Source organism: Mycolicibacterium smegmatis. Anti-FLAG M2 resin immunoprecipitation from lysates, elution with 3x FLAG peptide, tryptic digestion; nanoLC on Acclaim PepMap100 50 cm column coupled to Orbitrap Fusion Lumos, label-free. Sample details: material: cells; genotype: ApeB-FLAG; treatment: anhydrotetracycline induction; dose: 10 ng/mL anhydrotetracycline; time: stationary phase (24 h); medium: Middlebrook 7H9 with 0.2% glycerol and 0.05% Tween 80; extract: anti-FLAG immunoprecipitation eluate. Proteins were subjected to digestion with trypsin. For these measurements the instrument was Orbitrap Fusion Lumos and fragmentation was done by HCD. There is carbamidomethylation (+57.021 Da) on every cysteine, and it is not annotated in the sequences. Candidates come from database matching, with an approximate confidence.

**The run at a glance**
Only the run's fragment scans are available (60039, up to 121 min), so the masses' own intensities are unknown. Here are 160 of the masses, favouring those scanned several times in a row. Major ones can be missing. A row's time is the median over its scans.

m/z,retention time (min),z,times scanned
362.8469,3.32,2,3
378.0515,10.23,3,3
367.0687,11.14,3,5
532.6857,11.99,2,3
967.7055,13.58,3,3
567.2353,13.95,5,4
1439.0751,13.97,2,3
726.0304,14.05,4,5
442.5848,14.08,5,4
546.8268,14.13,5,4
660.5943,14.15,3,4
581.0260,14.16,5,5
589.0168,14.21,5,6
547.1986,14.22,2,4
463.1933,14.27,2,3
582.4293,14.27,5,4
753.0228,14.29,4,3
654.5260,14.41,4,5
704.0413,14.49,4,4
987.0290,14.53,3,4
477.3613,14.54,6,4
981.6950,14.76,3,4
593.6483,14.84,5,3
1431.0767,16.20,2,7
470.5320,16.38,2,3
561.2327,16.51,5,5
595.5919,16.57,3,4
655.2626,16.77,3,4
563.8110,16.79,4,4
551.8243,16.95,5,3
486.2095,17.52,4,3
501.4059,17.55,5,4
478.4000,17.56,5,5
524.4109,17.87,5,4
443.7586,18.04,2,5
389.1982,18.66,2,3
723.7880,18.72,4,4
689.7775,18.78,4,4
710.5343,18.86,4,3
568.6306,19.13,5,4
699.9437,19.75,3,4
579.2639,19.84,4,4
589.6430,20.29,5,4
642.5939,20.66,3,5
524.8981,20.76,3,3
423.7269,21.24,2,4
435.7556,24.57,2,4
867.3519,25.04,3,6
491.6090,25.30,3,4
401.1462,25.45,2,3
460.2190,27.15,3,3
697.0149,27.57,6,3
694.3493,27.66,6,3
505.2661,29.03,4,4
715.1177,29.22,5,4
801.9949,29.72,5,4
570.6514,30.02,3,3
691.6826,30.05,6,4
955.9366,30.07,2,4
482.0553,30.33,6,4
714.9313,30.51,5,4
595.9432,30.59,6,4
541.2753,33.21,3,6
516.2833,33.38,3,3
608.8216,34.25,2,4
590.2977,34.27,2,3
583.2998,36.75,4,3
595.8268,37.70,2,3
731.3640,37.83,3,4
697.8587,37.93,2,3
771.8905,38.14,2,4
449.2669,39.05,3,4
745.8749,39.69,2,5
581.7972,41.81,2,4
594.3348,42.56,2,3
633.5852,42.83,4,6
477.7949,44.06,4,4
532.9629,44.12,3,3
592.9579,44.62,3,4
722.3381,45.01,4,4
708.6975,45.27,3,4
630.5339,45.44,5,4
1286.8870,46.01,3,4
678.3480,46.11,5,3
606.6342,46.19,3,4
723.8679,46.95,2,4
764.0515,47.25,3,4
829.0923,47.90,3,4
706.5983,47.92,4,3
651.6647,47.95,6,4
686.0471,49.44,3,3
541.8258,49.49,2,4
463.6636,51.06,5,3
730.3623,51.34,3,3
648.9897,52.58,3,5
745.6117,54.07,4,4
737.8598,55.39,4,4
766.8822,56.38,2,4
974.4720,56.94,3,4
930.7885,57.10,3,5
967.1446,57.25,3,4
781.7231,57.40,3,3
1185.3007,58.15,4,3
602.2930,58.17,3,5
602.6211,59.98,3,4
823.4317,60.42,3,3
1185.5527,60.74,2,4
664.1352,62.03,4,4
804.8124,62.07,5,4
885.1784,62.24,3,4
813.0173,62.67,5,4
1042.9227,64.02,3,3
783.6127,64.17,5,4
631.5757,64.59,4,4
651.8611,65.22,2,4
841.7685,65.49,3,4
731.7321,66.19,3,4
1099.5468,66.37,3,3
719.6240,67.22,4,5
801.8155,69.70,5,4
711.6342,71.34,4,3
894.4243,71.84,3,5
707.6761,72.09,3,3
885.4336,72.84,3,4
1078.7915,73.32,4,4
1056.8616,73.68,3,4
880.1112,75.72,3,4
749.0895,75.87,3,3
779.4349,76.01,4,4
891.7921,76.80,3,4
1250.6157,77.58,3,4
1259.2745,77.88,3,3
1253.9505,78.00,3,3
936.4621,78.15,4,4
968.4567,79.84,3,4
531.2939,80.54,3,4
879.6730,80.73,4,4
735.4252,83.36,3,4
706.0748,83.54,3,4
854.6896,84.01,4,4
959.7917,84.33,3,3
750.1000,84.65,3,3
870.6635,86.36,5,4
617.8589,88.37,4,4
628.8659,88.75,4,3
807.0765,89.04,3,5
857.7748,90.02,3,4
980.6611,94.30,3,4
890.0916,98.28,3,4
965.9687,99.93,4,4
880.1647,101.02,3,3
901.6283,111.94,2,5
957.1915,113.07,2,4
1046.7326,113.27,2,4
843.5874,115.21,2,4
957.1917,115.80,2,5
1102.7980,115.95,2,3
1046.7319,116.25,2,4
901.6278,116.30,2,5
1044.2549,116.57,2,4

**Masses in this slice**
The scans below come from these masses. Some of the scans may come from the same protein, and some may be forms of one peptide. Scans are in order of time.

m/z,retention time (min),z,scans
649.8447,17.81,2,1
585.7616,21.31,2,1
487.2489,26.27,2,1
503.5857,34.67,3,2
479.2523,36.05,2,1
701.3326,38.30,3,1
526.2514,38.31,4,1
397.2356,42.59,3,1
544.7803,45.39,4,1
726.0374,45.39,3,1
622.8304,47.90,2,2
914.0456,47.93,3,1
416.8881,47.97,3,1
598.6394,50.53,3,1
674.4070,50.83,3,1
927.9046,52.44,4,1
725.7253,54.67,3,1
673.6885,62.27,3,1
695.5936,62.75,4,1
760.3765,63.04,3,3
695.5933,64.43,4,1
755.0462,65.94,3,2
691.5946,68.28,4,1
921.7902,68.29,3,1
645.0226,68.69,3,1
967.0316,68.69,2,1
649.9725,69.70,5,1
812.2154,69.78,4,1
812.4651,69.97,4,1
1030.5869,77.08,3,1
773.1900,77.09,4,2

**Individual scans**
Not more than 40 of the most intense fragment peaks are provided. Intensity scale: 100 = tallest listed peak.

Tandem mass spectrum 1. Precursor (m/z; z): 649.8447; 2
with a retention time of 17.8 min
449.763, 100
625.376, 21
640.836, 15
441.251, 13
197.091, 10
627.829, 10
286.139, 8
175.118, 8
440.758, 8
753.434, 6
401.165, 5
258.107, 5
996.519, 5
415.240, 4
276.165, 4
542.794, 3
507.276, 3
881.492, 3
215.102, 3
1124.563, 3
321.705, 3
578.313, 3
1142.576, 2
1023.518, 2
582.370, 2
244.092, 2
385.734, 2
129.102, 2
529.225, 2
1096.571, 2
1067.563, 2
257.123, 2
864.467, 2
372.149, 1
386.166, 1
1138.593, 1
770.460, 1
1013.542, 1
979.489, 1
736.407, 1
What it could be:
- [Acetyl]-TAADQQPIRTR | 99%
Source protein: Monooxygenase (MSMEG_1030, A0QR91)
Labelled peaks: y1 = 175.12, b2-H2O = 197.09, b2 = 215.10, internal-DQ = 244.09, internal-QQ = 257.12, internal-AAD = 258.11, y2 = 276.17, b3 = 286.14, y5++ = 321.71, internal-DQQ = 372.15, y6++ = 385.73, internal-AADQ = 386.17, b4 = 401.17, y3-NH3 = 415.24, y7-H2O++ = 440.76, y7-NH3++ = 441.25, y7++ = 449.76, y8++ = 507.28, b5 = 529.23, y9++ = 542.79, y10++ = 578.31, y5-NH3 = 625.38, p-H2O++ = 640.84, y6-NH3 = 753.43, y6 = 770.46, y7-NH3 = 881.49, y8-NH3 = 996.52, y8 = 1013.54, b9 = 1023.52, y9-NH3 = 1067.56, a10 = 1096.57, b10 = 1124.56, y10-NH3 = 1138.59

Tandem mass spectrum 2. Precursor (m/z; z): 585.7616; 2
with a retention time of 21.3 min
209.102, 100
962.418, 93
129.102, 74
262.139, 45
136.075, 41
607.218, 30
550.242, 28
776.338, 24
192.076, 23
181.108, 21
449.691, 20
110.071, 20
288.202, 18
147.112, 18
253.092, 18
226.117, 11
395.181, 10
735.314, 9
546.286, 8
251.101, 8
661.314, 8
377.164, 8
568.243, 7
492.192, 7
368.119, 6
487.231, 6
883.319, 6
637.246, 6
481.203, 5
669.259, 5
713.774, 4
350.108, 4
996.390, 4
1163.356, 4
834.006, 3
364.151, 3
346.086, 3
What it could be:
- AHWDDEELR | 99%
Source protein: Monooxygenase (MSMEG_1030, A0QR91)
Labelled peaks: imm H = 110.07, a2 = 181.11, b2 = 209.10, y2 = 288.20, b3 = 395.18, y4 = 546.29, y8++ = 550.24, b5-H2O = 607.22, y5 = 661.31, y6 = 776.34, b7 = 883.32, y7 = 962.42

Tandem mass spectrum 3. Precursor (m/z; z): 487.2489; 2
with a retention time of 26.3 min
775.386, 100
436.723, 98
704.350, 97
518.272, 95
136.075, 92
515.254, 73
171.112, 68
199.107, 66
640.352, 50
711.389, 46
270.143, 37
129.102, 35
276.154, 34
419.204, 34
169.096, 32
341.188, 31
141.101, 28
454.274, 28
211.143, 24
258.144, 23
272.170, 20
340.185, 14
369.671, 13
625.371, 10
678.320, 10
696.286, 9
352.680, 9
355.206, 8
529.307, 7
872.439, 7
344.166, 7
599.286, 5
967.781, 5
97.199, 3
What it could be:
- TPAWVM[Oxidation]PR | 99%
Source protein: Monooxygenase (MSMEG_1030, A0QR91)
Labelled peaks: internal-PA-CO = 141.10, internal-PA = 169.10, a2 = 171.11, b2 = 199.11, b3 = 270.14, y2 = 272.17, y5-NH3++ = 344.17, y5++ = 352.68, y3-CH4SO = 355.21, y3 = 419.20, y7++ = 436.72, y4-CH4SO = 454.27, y4 = 518.27, y5-CH4SO = 640.35, y5 = 704.35, y6-CH4SO = 711.39, y6 = 775.39, y7 = 872.44

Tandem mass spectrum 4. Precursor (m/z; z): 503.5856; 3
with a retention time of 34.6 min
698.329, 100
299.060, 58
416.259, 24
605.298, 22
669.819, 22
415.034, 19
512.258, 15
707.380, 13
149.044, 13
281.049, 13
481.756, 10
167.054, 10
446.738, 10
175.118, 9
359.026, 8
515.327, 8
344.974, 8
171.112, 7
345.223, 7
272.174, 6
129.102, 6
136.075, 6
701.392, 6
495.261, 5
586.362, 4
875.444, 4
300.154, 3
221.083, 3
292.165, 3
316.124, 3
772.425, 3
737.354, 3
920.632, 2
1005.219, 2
What it could be:
- IGEWMGRYNINR | 99%
Source protein: Monooxygenase (MSMEG_1030, A0QR91)
Labelled peaks: imm Y = 136.08, b2 = 171.11, y1 = 175.12, b3 = 300.15, y7++ = 446.74, y8++ = 512.26, y9++ = 605.30, y10++ = 669.82, y11++ = 698.33, y7-NH3 = 875.44

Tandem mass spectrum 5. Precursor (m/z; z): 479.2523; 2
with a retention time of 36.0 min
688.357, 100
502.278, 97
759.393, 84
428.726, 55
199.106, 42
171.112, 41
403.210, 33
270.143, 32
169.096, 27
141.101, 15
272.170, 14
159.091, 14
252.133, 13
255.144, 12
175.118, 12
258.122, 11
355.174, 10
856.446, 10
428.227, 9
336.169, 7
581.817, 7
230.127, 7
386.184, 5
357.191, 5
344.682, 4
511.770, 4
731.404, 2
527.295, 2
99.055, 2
Relative to scan 3, the neutral mass is about 15.99 Da lighter. The peaks in common include scan 3's b2, b3 and y2. Moved by the same mass, divided by the ion's charge: that scan's y3 to 403.21, y4 to 502.28, y5 to 688.36, y5++ to 344.68, y6 to 759.39.
What it could be:
- TPAWVMPR | 99%
Source protein: Monooxygenase (MSMEG_1030, A0QR91)
Labelled peaks: internal-PA-CO = 141.10, imm W = 159.09, internal-PA = 169.10, a2 = 171.11, y1 = 175.12, b2 = 199.11, internal-AW-CO = 230.13, b3-H2O = 252.13, y2-NH3 = 255.14, internal-AW = 258.12, b3 = 270.14, y2 = 272.17, y5-NH3++ = 336.17, y5++ = 344.68, internal-PAW = 355.17, internal-AWV = 357.19, y3-NH3 = 386.18, y3 = 403.21, y7++ = 428.73, y4 = 502.28, y5 = 688.36, y6 = 759.39, y7 = 856.45

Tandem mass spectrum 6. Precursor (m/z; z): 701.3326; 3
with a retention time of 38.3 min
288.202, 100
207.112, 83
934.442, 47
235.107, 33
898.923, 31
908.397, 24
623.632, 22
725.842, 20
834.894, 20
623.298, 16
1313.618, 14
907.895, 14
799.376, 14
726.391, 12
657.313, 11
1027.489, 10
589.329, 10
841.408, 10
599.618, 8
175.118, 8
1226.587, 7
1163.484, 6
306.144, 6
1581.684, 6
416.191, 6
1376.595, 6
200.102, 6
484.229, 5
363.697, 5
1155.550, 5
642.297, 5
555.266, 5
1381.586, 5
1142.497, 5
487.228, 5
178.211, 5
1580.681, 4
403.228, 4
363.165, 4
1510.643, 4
What it could be:
- SFAGAAFHSAQWDHSVDLR | 99%
Source protein: Monooxygenase (MSMEG_1030, A0QR91)
Labelled peaks: y1 = 175.12, internal-AQ = 200.10, a2 = 207.11, b2 = 235.11, y2 = 288.20, b3 = 306.14, b4 = 363.17, y6++ = 363.70, y3 = 403.23, b5-H2O = 416.19, b6-H2O = 487.23, y5 = 589.33, y16+++ = 599.62, y17+++ = 623.30, y17+++ isotope = 623.63, y11++ = 657.31, y12++ = 725.84, y6 = 726.39, y13++ = 799.38, y14++ = 834.89, y7 = 841.41, y16++ = 898.92, b17++ = 907.90, b17++ isotope = 908.40, y17++ = 934.44, y8 = 1027.49, y9 = 1155.55, y10 = 1226.59, y11 = 1313.62, b13 = 1376.60

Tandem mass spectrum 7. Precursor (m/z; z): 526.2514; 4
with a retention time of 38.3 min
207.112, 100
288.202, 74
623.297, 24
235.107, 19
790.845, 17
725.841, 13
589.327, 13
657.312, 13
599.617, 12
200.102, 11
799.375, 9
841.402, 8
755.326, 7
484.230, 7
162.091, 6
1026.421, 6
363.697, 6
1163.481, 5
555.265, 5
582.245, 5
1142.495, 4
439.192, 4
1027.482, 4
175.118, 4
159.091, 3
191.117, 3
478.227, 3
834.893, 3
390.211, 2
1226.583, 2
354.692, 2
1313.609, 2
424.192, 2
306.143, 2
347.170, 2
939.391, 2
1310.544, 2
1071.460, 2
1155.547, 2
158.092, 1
Same neutral mass as scan 6, in a different charge state and at about the same time. The peaks in common include that scan's y10, y11, y11++, y12++, y13++, y14++, y16+++ and y17+++.
What it could be:
- SFAGAAFHSAQWDHSVDLR | 99%
Source protein: Monooxygenase (MSMEG_1030, A0QR91)
Labelled peaks: y1-NH3 = 158.09, imm W = 159.09, y1 = 175.12, internal-AQ = 200.10, a2 = 207.11, b2 = 235.11, y2 = 288.20, b3 = 306.14, internal-FAGA = 347.17, y6-H2O++ = 354.69, y6++ = 363.70, internal-HSAQ = 424.19, internal-DHSV = 439.19, y12+++ = 484.23, y5 = 589.33, y16+++ = 599.62, y17+++ = 623.30, y11++ = 657.31, y12++ = 725.84, y13++ = 799.38, y14++ = 834.89, y8 = 1027.48, y9 = 1155.55, y10 = 1226.58, y11 = 1313.61

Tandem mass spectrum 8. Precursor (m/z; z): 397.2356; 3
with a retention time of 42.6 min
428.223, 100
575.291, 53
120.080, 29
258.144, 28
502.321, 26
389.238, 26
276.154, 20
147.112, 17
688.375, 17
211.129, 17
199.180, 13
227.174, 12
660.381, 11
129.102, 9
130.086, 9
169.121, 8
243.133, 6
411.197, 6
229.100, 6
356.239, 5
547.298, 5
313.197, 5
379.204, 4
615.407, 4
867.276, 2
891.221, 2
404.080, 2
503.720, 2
What it could be:
- RGVDFLILEK | 99%
Source protein: Monooxygenase (MSMEG_1030, A0QR91)
Labelled peaks: imm F = 120.08, y1-H2O = 129.10, y1-NH3 = 130.09, y1 = 147.11, internal-LI-CO = 199.18, internal-LI = 227.17, internal-LE = 243.13, y2-H2O = 258.14, y2 = 276.15, b3 = 313.20, y3 = 389.24, b4-NH3 = 411.20, b4 = 428.22, y4 = 502.32, a5 = 547.30, b5 = 575.29, y5 = 615.41, a6 = 660.38, b6 = 688.38

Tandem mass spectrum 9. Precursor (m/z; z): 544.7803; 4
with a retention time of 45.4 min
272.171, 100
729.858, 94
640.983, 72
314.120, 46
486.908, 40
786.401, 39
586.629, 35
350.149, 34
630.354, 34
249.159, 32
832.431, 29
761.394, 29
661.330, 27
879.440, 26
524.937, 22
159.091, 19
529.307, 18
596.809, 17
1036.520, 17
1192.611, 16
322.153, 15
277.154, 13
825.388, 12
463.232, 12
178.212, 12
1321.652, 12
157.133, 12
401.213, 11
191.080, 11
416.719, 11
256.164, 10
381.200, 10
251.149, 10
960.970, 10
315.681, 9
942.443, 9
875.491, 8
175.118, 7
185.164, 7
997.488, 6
What it could be:
- AAIYWIHEGVGFAMTKEPR | 99%
Source protein: Monooxygenase (MSMEG_1030, A0QR91)
Labelled peaks: imm W = 159.09, y1 = 175.12, internal-IY-CO = 249.16, internal-IH = 251.15, b3 = 256.16, y2 = 272.17, internal-IY = 277.15, y5++ = 315.68, internal-YW-CO = 322.15, internal-YW = 350.15, y6++ = 381.20, y3 = 401.21, y7++ = 416.72, internal-IYW = 463.23, y13+++ = 486.91, y4 = 529.31, y15+++ = 586.63, y11++ = 596.81, y5 = 630.35, y16+++ = 640.98, y12++ = 661.33, y13++ = 729.86, y6 = 761.39, y14++ = 786.40, y7 = 832.43, y15++ = 879.44, y16++ = 960.97, y9 = 1036.52, y11 = 1192.61, y12 = 1321.65

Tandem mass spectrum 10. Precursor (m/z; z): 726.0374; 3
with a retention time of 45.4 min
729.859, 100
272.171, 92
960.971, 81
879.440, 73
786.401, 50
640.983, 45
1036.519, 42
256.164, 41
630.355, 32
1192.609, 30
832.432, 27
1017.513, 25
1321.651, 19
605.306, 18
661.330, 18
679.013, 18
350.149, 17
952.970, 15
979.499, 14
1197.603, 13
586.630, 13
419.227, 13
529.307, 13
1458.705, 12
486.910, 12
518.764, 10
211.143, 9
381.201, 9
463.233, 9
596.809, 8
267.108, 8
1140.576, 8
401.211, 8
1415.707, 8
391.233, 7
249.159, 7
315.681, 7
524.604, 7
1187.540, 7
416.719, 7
Same neutral mass as scan 9, at another charge and at about the same time. Recurring here: that scan's y11++, y12, y12++, y13++, y14++, y15++, y16++ and y16+++.
What it could be:
- AAIYWIHEGVGFAMTKEPR | 99%
Source protein: Monooxygenase (MSMEG_1030, A0QR91)
Labelled peaks: b3 = 256.16, internal-HE = 267.11, y2 = 272.17, y5++ = 315.68, internal-YW = 350.15, y6++ = 381.20, a4 = 391.23, y3 = 401.21, y7++ = 416.72, b4 = 419.23, internal-IYW = 463.23, y9++ = 518.76, y4 = 529.31, y11++ = 596.81, b5 = 605.31, y5 = 630.36, y16+++ = 640.98, y12++ = 661.33, y13++ = 729.86, y14++ = 786.40, y7 = 832.43, y15++ = 879.44, b17++ = 952.97, y16++ = 960.97, y8 = 979.50, y17++ = 1017.51, y9 = 1036.52, b10 = 1140.58, y11 = 1192.61, b11 = 1197.60, y12 = 1321.65, b13 = 1415.71, y13 = 1458.71

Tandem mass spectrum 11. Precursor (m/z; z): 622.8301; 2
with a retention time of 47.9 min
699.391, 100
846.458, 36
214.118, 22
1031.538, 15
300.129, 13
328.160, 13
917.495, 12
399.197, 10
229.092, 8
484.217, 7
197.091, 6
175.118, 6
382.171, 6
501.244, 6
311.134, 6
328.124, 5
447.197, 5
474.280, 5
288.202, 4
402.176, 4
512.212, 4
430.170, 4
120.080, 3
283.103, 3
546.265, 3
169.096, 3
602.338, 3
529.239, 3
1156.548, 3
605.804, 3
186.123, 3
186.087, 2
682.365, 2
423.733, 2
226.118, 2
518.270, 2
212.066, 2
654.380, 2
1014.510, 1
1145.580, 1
What it could be:
- VNNAFPQWLR | 99%
Source protein: Monooxygenase (MSMEG_1030, A0QR91)
Labelled peaks: imm F = 120.08, y1 = 175.12, internal-NA = 186.09, a2 = 186.12, b2-NH3 = 197.09, b2 = 214.12, internal-PQ = 226.12, internal-NN = 229.09, y2 = 288.20, internal-NNA = 300.13, b3-NH3 = 311.13, b3 = 328.16, b4-NH3 = 382.17, b4 = 399.20, y6++ = 423.73, internal-NNAF = 447.20, y3 = 474.28, a5 = 518.27, b5-NH3 = 529.24, b5 = 546.27, y4 = 602.34, y5-NH3 = 682.37, y5 = 699.39, y6 = 846.46, y7 = 917.50, y8-NH3 = 1014.51, y8 = 1031.54, y9 = 1145.58

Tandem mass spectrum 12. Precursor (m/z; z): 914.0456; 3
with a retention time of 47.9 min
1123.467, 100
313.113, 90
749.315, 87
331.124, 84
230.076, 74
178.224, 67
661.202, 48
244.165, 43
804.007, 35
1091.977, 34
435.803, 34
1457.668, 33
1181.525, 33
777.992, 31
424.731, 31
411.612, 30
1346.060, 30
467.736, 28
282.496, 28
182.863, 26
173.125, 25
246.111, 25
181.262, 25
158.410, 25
What it could be:
- DNTYPGCACDIPSHM[Oxidation]YSFSFEPK selected as M+1 | 50%
- DNTYP[Oxidation]GCACDIPSHMYSFSFEPK selected as M+1 | 10%
Too few site-determining ions to place the modification firmly.
Source protein: Monooxygenase (MSMEG_1030, A0QR91), if the peptide is right
Labelled peaks, taking the likeliest candidate: b2 = 230.08, y2 = 244.17, b3-H2O = 313.11, b3 = 331.12, internal-PGCACD = 661.20, y19++ = 1123.47

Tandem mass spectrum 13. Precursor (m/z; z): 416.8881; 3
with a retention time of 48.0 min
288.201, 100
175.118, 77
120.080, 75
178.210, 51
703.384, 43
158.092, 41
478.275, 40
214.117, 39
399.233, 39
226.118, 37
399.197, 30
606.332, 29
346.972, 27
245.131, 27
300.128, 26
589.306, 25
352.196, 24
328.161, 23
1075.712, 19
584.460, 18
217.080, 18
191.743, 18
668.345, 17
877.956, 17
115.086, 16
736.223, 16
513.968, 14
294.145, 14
Against scan 11, the neutral mass is about 4.00 Da heavier. Recurring here: scan 11's b2, b3, b4, y1 and y2. Shifted by that mass: scan 11's y3 to 478.28, y4 to 606.33, y5 to 703.38.
What it could be:
- VNNAFPQW[Trp->Kynurenin]LR | 90%
Source protein: Monooxygenase (MSMEG_1030, A0QR91)
Labelled peaks: imm F = 120.08, y1-NH3 = 158.09, y1 = 175.12, b2 = 214.12, internal-PQ = 226.12, y2 = 288.20, internal-NNA = 300.13, b3 = 328.16, y5++ = 352.20, b4 = 399.20, y3 = 478.28, y4-NH3 = 589.31, y4 = 606.33, y5 = 703.38

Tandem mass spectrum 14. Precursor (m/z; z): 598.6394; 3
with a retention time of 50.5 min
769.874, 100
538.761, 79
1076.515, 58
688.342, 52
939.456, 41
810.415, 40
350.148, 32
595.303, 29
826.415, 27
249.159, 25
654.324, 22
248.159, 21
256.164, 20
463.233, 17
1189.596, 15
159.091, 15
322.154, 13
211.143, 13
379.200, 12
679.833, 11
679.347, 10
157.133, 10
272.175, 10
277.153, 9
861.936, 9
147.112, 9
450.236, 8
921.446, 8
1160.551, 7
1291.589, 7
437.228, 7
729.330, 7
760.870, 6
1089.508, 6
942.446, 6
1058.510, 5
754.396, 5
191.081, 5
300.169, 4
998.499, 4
Against scan 10, this peptide measures about 382.19 Da lighter. Recurring here: that scan's b3. Moved by the same mass: scan 10's y4 to 147.11 (y1 here), y5 to 248.16 (y2 here), y7 to 450.24 (y4 here), y9 to 654.32 (y6 here), y11 to 810.42 (y8 here).
What it could be:
- AAIYWIHEGVGFAMTK | 99%
Source protein: Monooxygenase (MSMEG_1030, A0QR91)
Labelled peaks: y1 = 147.11, imm W = 159.09, y2 = 248.16, internal-IY-CO = 249.16, b3 = 256.16, internal-WI-CO = 272.18, internal-IY = 277.15, internal-WI = 300.17, internal-YW-CO = 322.15, internal-YW = 350.15, y3 = 379.20, internal-WIH = 437.23, y4 = 450.24, internal-IYW = 463.23, y10++ = 538.76, y11++ = 595.30, y6 = 654.32, y12-NH3++ = 679.83, y12++ = 688.34, y13-H2O++ = 760.87, y13++ = 769.87, y8 = 810.42, y14++ = 826.42, y15++ = 861.94, y9-H2O = 921.45, y9 = 939.46, y10-H2O = 1058.51, y10 = 1076.52, y11 = 1189.60

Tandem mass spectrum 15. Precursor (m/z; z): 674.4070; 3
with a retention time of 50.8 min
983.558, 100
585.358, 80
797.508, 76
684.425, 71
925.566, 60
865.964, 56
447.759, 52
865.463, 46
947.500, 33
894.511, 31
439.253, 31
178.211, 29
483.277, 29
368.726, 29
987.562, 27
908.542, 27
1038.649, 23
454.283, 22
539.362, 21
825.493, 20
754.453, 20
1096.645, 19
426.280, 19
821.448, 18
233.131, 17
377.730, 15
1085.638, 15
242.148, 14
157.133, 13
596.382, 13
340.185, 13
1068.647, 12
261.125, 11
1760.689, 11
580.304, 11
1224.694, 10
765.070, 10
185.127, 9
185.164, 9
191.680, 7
What it could be:
- RVAVIGTGASAIQIVPEIVK | 99%
Source protein: Monooxygenase (MSMEG_1030, A0QR91)
Labelled peaks: internal-AI-CO = 157.13, internal-AI = 185.13, internal-IQ = 242.15, internal-PEI = 340.19, b8-H2O++ = 368.73, b8++ = 377.73, b4 = 426.28, internal-IVPE = 439.25, b10-H2O++ = 447.76, y8-H2O++ = 454.28, b11-H2O++ = 483.28, b5 = 539.36, y5 = 585.36, b6 = 596.38, y6 = 684.43, b8 = 754.45, y7 = 797.51, b9 = 825.49, b10-H2O = 894.51, y8-NH3 = 908.54, y8 = 925.57, b11 = 983.56, y9 = 1038.65, a12 = 1068.65, b12 = 1096.65, b13 = 1224.69

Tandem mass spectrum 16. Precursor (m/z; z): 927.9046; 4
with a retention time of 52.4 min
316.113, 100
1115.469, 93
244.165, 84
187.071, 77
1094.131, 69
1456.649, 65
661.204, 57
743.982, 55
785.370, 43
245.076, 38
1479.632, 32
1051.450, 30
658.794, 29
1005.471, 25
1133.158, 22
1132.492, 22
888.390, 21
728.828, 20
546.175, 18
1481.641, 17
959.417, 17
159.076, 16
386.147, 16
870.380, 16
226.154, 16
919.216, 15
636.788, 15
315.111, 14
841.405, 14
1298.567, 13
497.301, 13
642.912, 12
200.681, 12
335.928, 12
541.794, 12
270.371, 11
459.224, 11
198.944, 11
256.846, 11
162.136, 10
What it could be:
- ADEIGGTWRDNTYPGCACDIPSHMYSFSFEPK | 90%
Source protein: Monooxygenase (MSMEG_1030, A0QR91)
Labelled peaks: a2 = 159.08, b2 = 187.07, y2-H2O = 226.15, y2 = 244.17, internal-DE = 245.08, internal-PGC = 315.11, b3 = 316.11, internal-PGCA = 386.15, internal-PGCAC = 546.18, y10++ = 636.79, b12++ = 658.79, internal-PGCACD = 661.20, y12++ = 728.83, y19+++ = 743.98, y13++ = 785.37, y7 = 841.41, y28+++ = 1094.13, y19++ = 1115.47, b12-H2O = 1298.57, y12 = 1456.65, b13 = 1479.63

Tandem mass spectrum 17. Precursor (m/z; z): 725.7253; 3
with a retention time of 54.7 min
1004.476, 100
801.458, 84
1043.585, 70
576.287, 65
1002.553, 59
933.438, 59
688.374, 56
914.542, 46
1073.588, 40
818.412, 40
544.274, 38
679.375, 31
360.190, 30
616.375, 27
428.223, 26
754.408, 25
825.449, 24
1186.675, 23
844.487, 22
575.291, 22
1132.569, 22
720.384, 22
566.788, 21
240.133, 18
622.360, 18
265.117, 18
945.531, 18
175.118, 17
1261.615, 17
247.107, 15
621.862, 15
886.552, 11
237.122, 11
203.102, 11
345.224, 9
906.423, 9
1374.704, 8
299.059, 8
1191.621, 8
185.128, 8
Compared with scan 8, this peptide measures about 985.47 Da heavier. Recurring here: scan 8's b4, b5 and b6. Moved by the same mass: scan 8's y1 to 1132.57 (y10 here), y2 to 1261.62 (y11 here), y3 to 1374.70 (y12 here).
What it could be:
- RGVDFLILEKADEIGGTWR | 99%
Source protein: Monooxygenase (MSMEG_1030, A0QR91)
Labelled peaks: y1 = 175.12, b4 = 428.22, y10++ = 566.79, b5 = 575.29, y5 = 576.29, b11++ = 621.86, b11++ isotope = 622.36, b12++ = 679.38, b6 = 688.37, b7 = 801.46, y7 = 818.41, a8 = 886.55, b8 = 914.54, y8 = 933.44, y9 = 1004.48, b9 = 1043.59, y10 = 1132.57, y11 = 1261.62, y12 = 1374.70
Probably co-isolated: YTLAGTEVSALLGR [z=2] - b2 = 265.12, y3 = 345.22, y6 = 616.38, y8 = 844.49, y9 = 945.53, y10 = 1002.55, y11 = 1073.59, y12 = 1186.68

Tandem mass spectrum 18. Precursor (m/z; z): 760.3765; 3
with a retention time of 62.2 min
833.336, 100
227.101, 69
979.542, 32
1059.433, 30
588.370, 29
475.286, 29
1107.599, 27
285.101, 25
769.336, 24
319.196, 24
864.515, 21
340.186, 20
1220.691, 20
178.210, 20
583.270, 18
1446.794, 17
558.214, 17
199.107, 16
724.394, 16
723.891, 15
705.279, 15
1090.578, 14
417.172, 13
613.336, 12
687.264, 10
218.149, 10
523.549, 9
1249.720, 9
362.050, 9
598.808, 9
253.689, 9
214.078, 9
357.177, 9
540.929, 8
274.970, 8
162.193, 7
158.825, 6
What it could be:
- HM[Oxidation]WSFQPEIQDYLLGVTAK | 99%
Source protein: Monooxygenase (MSMEG_1030, A0QR91)
Labelled peaks: internal-PE-CO = 199.11, y2 = 218.15, internal-PE = 227.10, b2 = 285.10, y3 = 319.20, internal-PEI = 340.19, internal-IQD = 357.18, b6++ = 417.17, y5 = 475.29, b4 = 558.21, internal-PEIQD = 583.27, y6 = 588.37, b5-H2O = 687.26, b5 = 705.28, y13++ = 723.89, y13++ isotope = 724.39, b6-CH4SO = 769.34, b6 = 833.34, y8 = 864.52, y9 = 979.54, b8 = 1059.43, y10-NH3 = 1090.58, y10 = 1107.60, y11 = 1220.69, y13 = 1446.79

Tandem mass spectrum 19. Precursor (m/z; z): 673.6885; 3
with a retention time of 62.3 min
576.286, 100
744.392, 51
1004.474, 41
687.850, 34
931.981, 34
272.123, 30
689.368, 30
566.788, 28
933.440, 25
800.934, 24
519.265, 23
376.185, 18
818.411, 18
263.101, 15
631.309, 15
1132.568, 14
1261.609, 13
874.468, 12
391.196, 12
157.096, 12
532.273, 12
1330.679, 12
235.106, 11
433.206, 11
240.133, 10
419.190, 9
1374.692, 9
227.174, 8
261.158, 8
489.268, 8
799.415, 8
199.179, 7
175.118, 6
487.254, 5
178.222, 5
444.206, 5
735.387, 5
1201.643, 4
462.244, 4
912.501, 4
Relative to scan 17, the neutral mass is about 156.11 Da lighter. The peaks in common include scan 17's y5, y7, y8, y9, y10, y10++, y11 and y12. Moved by the same mass: scan 17's b5 to 419.19 (b4 here), b6 to 532.27 (b5 here).
What it could be:
- GVDFLILEKADEIGGTWR | 99%
Source protein: Monooxygenase (MSMEG_1030, A0QR91)
Labelled peaks: b2 = 157.10, y1 = 175.12, internal-LI-CO = 199.18, internal-LI = 227.17, internal-DF-CO = 235.11, internal-FL = 261.16, internal-DF = 263.10, b3 = 272.12, internal-DFL = 376.19, a4 = 391.20, b4 = 419.19, internal-EKAD = 444.21, y3 = 462.24, internal-DFLI = 489.27, y4 = 519.27, b5 = 532.27, y10++ = 566.79, y5 = 576.29, y11++ = 631.31, y12++ = 687.85, y6 = 689.37, y13-H2O++ = 735.39, y13++ = 744.39, y14++ = 800.93, y7 = 818.41, y15++ = 874.47, y16++ = 931.98, y8 = 933.44, y9 = 1004.47, y10 = 1132.57, b11 = 1201.64, y11 = 1261.61, b12 = 1330.68, y12 = 1374.69

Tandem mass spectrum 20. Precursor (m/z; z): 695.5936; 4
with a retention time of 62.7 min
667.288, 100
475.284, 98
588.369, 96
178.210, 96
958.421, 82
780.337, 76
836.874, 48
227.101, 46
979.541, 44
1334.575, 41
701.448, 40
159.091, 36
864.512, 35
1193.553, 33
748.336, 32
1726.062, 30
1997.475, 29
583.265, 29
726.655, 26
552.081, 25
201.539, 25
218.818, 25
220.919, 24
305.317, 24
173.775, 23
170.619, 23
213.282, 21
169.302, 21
Relative to scan 18, this peptide measures about 500.24 Da heavier. Shared peaks include that scan's y5, y6, y8 and y9. Shifted by that mass, divided by the ion's charge: scan 18's b6++ to 667.29 (b10++ here).
What it could be:
- ADWKHM[Oxidation]WSFQPEIQDYLLGVTAK | 90%
Source protein: Monooxygenase (MSMEG_1030, A0QR91)
Labelled peaks: imm W = 159.09, internal-PE = 227.10, y5 = 475.28, internal-PEIQD = 583.27, y6 = 588.37, b10++ = 667.29, y7 = 701.45, b12++ = 780.34, b13++ = 836.87, y8 = 864.51, b15++ = 958.42, y9 = 979.54

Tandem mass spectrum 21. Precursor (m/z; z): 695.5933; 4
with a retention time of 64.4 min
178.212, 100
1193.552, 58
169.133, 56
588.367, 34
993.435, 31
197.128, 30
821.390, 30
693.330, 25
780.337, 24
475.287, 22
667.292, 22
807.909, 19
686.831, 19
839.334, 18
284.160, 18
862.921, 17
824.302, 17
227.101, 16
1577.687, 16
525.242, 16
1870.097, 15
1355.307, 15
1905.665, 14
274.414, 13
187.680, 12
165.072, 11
The same precursor as scan 20, but 2 min later. Recurring here: scan 20's b10++, b12++, y5 and y6.
What it could be:
- ADWKHM[Oxidation]WSFQPEIQDYLLGVTAK | 60%
Source protein: Monooxygenase (MSMEG_1030, A0QR91), if the peptide is right
Labelled peaks: y5 = 475.29, y6 = 588.37, b10++ = 667.29, b12++ = 780.34

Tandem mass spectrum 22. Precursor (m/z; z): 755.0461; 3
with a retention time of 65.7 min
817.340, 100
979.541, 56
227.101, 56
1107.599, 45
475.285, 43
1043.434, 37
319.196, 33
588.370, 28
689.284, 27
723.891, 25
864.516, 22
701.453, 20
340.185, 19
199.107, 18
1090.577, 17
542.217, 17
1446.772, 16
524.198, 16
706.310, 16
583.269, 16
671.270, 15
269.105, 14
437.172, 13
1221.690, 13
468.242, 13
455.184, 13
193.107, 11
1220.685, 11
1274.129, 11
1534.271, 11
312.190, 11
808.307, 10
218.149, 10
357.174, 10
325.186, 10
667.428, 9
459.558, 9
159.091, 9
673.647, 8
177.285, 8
Against scan 18, the neutral mass is about 15.99 Da lighter. The peaks in common include scan 18's y5, y6, y8, y9, y10, y11, y13 and y13++. Moved by the same mass: scan 18's b2 to 269.11, b4 to 542.22, b5 to 689.28, b6 to 817.34, b8 to 1043.43.
What it could be:
- HMWSFQPEIQDYLLGVTAK | 99%
Source protein: Monooxygenase (MSMEG_1030, A0QR91)
Labelled peaks: imm W = 159.09, internal-PE-CO = 199.11, y2 = 218.15, internal-PE = 227.10, b2 = 269.11, y3 = 319.20, internal-PEI = 340.19, internal-IQD = 357.17, b3-H2O = 437.17, b3 = 455.18, internal-QPEI = 468.24, y5 = 475.29, b4 = 542.22, internal-PEIQD = 583.27, y6 = 588.37, b5-H2O = 671.27, b5 = 689.28, y7 = 701.45, y13++ = 723.89, b6 = 817.34, y8 = 864.52, y9 = 979.54, b8 = 1043.43, y10-NH3 = 1090.58, y10 = 1107.60, y11 = 1220.69, y11 isotope = 1221.69, y13 = 1446.77

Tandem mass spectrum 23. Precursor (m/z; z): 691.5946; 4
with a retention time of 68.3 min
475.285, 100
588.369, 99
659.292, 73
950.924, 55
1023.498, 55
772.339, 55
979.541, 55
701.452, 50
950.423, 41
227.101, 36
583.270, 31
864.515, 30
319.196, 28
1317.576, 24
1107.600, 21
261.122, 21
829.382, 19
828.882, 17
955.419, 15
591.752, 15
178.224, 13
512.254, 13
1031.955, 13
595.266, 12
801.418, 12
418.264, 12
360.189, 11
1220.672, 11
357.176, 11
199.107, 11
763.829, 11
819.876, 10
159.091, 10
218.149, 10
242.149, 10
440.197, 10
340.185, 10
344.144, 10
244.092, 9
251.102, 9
Relative to scan 20, this peptide measures about 16.00 Da lighter. The peaks in common include that scan's y5, y6, y7, y8 and y9. Moved by the same mass, divided by the ion's charge: scan 20's b10++ to 659.29, b12++ to 772.34, b13++ to 828.88, b15++ to 950.42.
What it could be:
- ADWKHMWSFQPEIQDYLLGVTAK | 99%
Source protein: Monooxygenase (MSMEG_1030, A0QR91)
Labelled peaks: imm W = 159.09, internal-PE-CO = 199.11, y2 = 218.15, internal-PE = 227.10, internal-IQ = 242.15, internal-QD = 244.09, y3 = 319.20, internal-PEI = 340.19, internal-IQD = 357.18, y4 = 418.26, y5 = 475.29, internal-PEIQD = 583.27, y6 = 588.37, b9++ = 595.27, b10++ = 659.29, y7 = 701.45, b12-NH3++ = 763.83, b12++ = 772.34, b13-H2O++ = 819.88, b13++ = 828.88, b13++ isotope = 829.38, y8 = 864.52, b15++ = 950.42, b15++ isotope = 950.92, b7 = 955.42, y9 = 979.54, b16++ = 1031.96, y10 = 1107.60, y11 = 1220.67, b10 = 1317.58

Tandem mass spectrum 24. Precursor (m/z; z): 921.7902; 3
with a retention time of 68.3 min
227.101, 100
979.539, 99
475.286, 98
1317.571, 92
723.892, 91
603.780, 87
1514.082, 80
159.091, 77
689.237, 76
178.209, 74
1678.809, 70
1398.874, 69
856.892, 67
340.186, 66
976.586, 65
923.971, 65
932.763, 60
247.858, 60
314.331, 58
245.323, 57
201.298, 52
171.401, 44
Same neutral mass as scan 23, in a different charge state and at about the same time. Shared peaks include that scan's b10, y5 and y9.
What it could be:
- ADWKHMWSFQPEIQDYLLGVTAK | 60%
Source protein: Monooxygenase (MSMEG_1030, A0QR91), if the peptide is right
Labelled peaks: imm W = 159.09, internal-PEI = 340.19, y5 = 475.29, y13++ = 723.89, y9 = 979.54, b10 = 1317.57

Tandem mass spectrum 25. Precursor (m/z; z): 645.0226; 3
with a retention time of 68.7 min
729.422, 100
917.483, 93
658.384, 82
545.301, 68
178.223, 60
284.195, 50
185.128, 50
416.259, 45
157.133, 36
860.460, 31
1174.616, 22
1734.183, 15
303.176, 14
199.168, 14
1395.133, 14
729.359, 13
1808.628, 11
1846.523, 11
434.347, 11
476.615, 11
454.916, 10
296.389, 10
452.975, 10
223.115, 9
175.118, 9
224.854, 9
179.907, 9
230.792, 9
What it could be:
- ALVIGTGFSGLGMAIELQR | 99%
Source protein: Monooxygenase (MSMEG_1030, A0QR91)
Labelled peaks: a2 = 157.13, y1 = 175.12, b2 = 185.13, b3 = 284.20, y2 = 303.18, y3 = 416.26, y4 = 545.30, y5 = 658.38, y6 = 729.42, y7 = 860.46, y8 = 917.48, y11 = 1174.62

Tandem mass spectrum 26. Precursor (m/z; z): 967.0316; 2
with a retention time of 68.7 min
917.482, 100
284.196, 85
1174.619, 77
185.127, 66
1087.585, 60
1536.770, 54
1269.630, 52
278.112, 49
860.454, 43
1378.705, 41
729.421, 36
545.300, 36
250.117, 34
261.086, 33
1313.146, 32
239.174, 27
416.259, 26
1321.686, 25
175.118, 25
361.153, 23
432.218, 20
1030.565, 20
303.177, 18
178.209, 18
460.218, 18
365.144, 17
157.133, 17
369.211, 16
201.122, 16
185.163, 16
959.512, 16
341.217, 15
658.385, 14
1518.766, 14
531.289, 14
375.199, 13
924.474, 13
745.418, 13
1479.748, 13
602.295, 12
The same neutral mass as scan 25, at another charge and at about the same time. Shared peaks include that scan's y2, y3, y4, y5, y6, y7, y8 and y11.
What it could be:
- ALVIGTGFSGLGMAIELQR | 99%
Source protein: Monooxygenase (MSMEG_1030, A0QR91)
Labelled peaks: a2 = 157.13, y1 = 175.12, b2 = 185.13, b3 = 284.20, y2 = 303.18, y3 = 416.26, y4 = 545.30, y5 = 658.39, y6 = 729.42, y7 = 860.45, y8 = 917.48, y9 = 1030.57, y10 = 1087.59, y11 = 1174.62, y12 = 1321.69, y13 = 1378.71, y14 = 1479.75, y15-H2O = 1518.77, y15 = 1536.77

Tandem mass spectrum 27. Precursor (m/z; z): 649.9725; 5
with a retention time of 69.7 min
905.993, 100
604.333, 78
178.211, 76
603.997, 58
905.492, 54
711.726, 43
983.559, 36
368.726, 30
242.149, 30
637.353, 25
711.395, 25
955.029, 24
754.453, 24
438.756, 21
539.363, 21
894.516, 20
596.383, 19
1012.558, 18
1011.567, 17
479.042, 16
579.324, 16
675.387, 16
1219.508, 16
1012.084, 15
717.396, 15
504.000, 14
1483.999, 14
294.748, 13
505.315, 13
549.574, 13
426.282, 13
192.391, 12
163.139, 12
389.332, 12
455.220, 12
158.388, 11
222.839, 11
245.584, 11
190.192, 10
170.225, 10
Relative to scan 15, the neutral mass is about 1224.63 Da heavier. Shared peaks include scan 15's b4, b5, b6, b8 and b11.
What it could be:
- RVAVIGTGASAIQIVPEIVKDVAELHLYQR | 90%
Source protein: Monooxygenase (MSMEG_1030, A0QR91)
Labelled peaks: internal-IQ = 242.15, b8-H2O++ = 368.73, b4 = 426.28, b5 = 539.36, y4 = 579.32, b6 = 596.38, y15+++ = 604.00, y15+++ isotope = 604.33, y18+++ = 717.40, b8 = 754.45, b10-H2O = 894.52, y15++ = 905.49, y15++ isotope = 905.99, y16++ = 955.03, b11 = 983.56, y17++ = 1011.57

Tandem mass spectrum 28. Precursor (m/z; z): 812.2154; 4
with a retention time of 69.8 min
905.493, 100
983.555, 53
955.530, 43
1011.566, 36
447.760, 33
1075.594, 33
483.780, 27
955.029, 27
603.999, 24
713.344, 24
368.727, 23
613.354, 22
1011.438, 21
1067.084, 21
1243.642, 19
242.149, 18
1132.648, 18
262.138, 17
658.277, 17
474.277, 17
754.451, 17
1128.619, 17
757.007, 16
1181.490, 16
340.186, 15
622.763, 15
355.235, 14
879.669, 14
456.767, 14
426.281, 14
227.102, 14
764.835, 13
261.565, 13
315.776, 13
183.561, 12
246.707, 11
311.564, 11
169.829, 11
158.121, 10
The same neutral mass as scan 27, at another charge and at about the same time. The peaks in common include that scan's b4, b8, b11, y15++, y15+++, y16++ and y17++.
What it could be:
- RVAVIGTGASAIQIVPEIVKDVAELHLYQR | 90%
Source protein: Monooxygenase (MSMEG_1030, A0QR91)
Labelled peaks: internal-PE = 227.10, internal-IQ = 242.15, internal-PEI = 340.19, internal-IQI = 355.24, b8-H2O++ = 368.73, b4 = 426.28, b10-H2O++ = 447.76, b10++ = 456.77, b11-NH3++ = 483.78, y15+++ = 604.00, b8 = 754.45, y15++ = 905.49, y16++ = 955.03, y16++ isotope = 955.53, b11 = 983.56, y17++ = 1011.57, y18-NH3++ = 1067.08, y18++ = 1075.59, y9 = 1128.62, y10 = 1243.64

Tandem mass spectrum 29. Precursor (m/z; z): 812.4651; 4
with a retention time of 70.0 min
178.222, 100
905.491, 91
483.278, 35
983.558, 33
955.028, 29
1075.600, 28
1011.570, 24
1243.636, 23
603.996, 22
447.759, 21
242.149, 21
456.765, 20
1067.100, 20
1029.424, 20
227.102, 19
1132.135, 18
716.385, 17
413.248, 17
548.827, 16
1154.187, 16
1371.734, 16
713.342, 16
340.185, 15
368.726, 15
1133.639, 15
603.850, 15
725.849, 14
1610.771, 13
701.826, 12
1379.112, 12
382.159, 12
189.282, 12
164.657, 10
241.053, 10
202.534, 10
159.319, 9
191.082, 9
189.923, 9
What it could be:
- RVAVIGTGASAIQIVPEIVKDVAELHLYQR selected as M+1 | 90%
Source protein: Monooxygenase (MSMEG_1030, A0QR91)
Labelled peaks: internal-PE = 227.10, internal-IQ = 242.15, internal-PEI = 340.19, b8-H2O++ = 368.73, b9++ = 413.25, b10-H2O++ = 447.76, b10++ = 456.77, b11-H2O++ = 483.28, b12++ = 548.83, b13-H2O++ = 603.85, y15+++ = 604.00, y5 = 716.39, y15++ = 905.49, y16++ = 955.03, b11 = 983.56, y17++ = 1011.57, y18-NH3++ = 1067.10, y18++ = 1075.60, y19++ = 1132.14, y10 = 1243.64, y11 = 1371.73

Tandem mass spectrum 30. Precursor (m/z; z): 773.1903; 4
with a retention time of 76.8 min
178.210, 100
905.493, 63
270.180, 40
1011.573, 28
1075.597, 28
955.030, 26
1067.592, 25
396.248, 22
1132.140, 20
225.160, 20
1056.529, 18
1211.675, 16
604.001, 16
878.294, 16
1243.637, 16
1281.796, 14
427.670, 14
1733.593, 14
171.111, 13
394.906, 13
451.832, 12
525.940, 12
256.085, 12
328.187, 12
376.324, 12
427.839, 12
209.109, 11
Against scan 27, this peptide measures about 156.09 Da lighter. Shared peaks include that scan's y15++, y15+++, y16++ and y17++. Moved by the same mass: that scan's b4 to 270.18 (b3 here).
What it could be:
- VAVIGTGASAIQIVPEIVKDVAELHLYQR | 90%
Source protein: Monooxygenase (MSMEG_1030, A0QR91)
Labelled peaks: b2 = 171.11, b3 = 270.18, y15+++ = 604.00, y15++ = 905.49, y16++ = 955.03, y17++ = 1011.57, y18++ = 1075.60, y19++ = 1132.14, y10 = 1243.64

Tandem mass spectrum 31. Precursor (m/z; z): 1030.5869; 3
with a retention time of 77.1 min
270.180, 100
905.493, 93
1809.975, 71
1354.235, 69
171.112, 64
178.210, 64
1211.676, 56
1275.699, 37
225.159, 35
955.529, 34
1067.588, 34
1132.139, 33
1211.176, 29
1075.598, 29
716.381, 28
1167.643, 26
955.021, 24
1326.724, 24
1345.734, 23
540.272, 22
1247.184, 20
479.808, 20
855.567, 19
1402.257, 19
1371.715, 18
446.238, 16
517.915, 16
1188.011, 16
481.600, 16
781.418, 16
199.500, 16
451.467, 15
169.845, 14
The same neutral mass as scan 30, in a different charge state and at about the same time. Recurring here: that scan's b2, b3, y15++, y16++, y18++ and y19++.
What it could be:
- VAVIGTGASAIQIVPEIVKDVAELHLYQR | 90%
Source protein: Monooxygenase (MSMEG_1030, A0QR91)
Labelled peaks: b2 = 171.11, b3 = 270.18, y5 = 716.38, y15++ = 905.49, y16++ = 955.02, y16++ isotope = 955.53, y18++ = 1075.60, y19++ = 1132.14, y21++ = 1211.18, y21++ isotope = 1211.68, y25-NH3++ = 1345.73, y25++ = 1354.24, y26-NH3++ = 1402.26, y15 = 1809.98

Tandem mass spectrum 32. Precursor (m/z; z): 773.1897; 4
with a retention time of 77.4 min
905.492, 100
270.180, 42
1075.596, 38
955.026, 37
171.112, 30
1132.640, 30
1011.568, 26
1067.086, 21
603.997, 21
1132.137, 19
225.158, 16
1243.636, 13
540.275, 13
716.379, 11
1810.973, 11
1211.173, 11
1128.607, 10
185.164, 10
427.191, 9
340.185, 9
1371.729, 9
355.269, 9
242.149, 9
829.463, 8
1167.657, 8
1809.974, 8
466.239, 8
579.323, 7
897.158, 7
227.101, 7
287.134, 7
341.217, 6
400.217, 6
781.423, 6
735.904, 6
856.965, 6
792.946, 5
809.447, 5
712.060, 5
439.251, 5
The same precursor as scan 30. Recurring here: scan 30's b3, y10, y15++, y15+++, y16++, y17++, y18++ and y19++.
What it could be:
- VAVIGTGASAIQIVPEIVKDVAELHLYQR | 99%
Source protein: Monooxygenase (MSMEG_1030, A0QR91)
Labelled peaks: b2 = 171.11, internal-PE = 227.10, internal-IQ = 242.15, b3 = 270.18, internal-GTGA = 287.13, internal-PEI = 340.19, internal-QIV = 341.22, internal-SAIQ = 400.22, internal-IVPE = 439.25, y3 = 466.24, y4 = 579.32, y15+++ = 604.00, y5 = 716.38, y12++ = 735.90, b10-H2O = 809.45, y6 = 829.46, y14++ = 856.97, y15++ = 905.49, y16++ = 955.03, y17++ = 1011.57, y18-NH3++ = 1067.09, y18++ = 1075.60, y9 = 1128.61, y19++ = 1132.14, y19++ isotope = 1132.64, y20++ = 1167.66, y21++ = 1211.17, y10 = 1243.64, y11 = 1371.73, y15 = 1809.97, y15 isotope = 1810.97

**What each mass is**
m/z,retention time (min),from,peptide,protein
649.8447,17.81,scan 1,[Acetyl]-TAADQQPIRTR,Monooxygenase (A0QR91)
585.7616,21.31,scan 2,AHWDDEELR,Monooxygenase (A0QR91)
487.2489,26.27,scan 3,TPAWVM[Oxidation]PR,Monooxygenase (A0QR91)
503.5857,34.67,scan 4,IGEWMGRYNINR,Monooxygenase (A0QR91)
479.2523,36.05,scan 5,TPAWVMPR,Monooxygenase (A0QR91)
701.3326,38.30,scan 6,SFAGAAFHSAQWDHSVDLR,Monooxygenase (A0QR91)
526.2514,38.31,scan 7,SFAGAAFHSAQWDHSVDLR,Monooxygenase (A0QR91)
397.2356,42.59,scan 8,RGVDFLILEK,Monooxygenase (A0QR91)
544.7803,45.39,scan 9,AAIYWIHEGVGFAMTKEPR,Monooxygenase (A0QR91)
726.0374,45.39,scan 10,AAIYWIHEGVGFAMTKEPR,Monooxygenase (A0QR91)
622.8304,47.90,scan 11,VNNAFPQWLR,Monooxygenase (A0QR91)
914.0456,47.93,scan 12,DNTYPGCACDIPSHM[Oxidation]YSFSFEPK selected as M+1 (only a guess),"Monooxygenase (A0QR91), if the peptide is right"
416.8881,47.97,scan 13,VNNAFPQW[Trp->Kynurenin]LR,Monooxygenase (A0QR91)
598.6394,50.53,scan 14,AAIYWIHEGVGFAMTK,Monooxygenase (A0QR91)
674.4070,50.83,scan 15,RVAVIGTGASAIQIVPEIVK,Monooxygenase (A0QR91)
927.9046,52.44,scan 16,ADEIGGTWRDNTYPGCACDIPSHMYSFSFEPK,Monooxygenase (A0QR91)
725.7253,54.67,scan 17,RGVDFLILEKADEIGGTWR,Monooxygenase (A0QR91)
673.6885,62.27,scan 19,GVDFLILEKADEIGGTWR,Monooxygenase (A0QR91)
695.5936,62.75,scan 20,ADWKHM[Oxidation]WSFQPEIQDYLLGVTAK,Monooxygenase (A0QR91)
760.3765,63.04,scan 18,HM[Oxidation]WSFQPEIQDYLLGVTAK,Monooxygenase (A0QR91)
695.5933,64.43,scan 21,ADWKHM[Oxidation]WSFQPEIQDYLLGVTAK (uncertain),"Monooxygenase (A0QR91), if the peptide is right"
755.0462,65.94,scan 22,HMWSFQPEIQDYLLGVTAK,Monooxygenase (A0QR91)
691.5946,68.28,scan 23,ADWKHMWSFQPEIQDYLLGVTAK,Monooxygenase (A0QR91)
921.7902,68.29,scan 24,ADWKHMWSFQPEIQDYLLGVTAK (uncertain),"Monooxygenase (A0QR91), if the peptide is right"
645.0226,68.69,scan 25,ALVIGTGFSGLGMAIELQR,Monooxygenase (A0QR91)
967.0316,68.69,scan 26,ALVIGTGFSGLGMAIELQR,Monooxygenase (A0QR91)
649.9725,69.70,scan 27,RVAVIGTGASAIQIVPEIVKDVAELHLYQR,Monooxygenase (A0QR91)
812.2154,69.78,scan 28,RVAVIGTGASAIQIVPEIVKDVAELHLYQR,Monooxygenase (A0QR91)
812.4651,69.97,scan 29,RVAVIGTGASAIQIVPEIVKDVAELHLYQR selected as M+1,Monooxygenase (A0QR91)
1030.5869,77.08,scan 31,VAVIGTGASAIQIVPEIVKDVAELHLYQR,Monooxygenase (A0QR91)
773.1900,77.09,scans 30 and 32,VAVIGTGASAIQIVPEIVKDVAELHLYQR,Monooxygenase (A0QR91)

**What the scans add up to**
- Scans 1, 2, 3, 4, 5, 6, 7, 8, 9, 10, 11, 13, 14, 15, 16, 17, 18, 19, 20, 22, 23, 25, 26, 27, 28, 29, 30, 31 and 32: 18 peptides of Monooxygenase (MSMEG_1030, A0QR91). These scans cover residues 2-96, 112-120, 156-174, 177-224, 239-257 and 261-272 of its 499 residues. Scans 12, 21 and 24 may belong here too.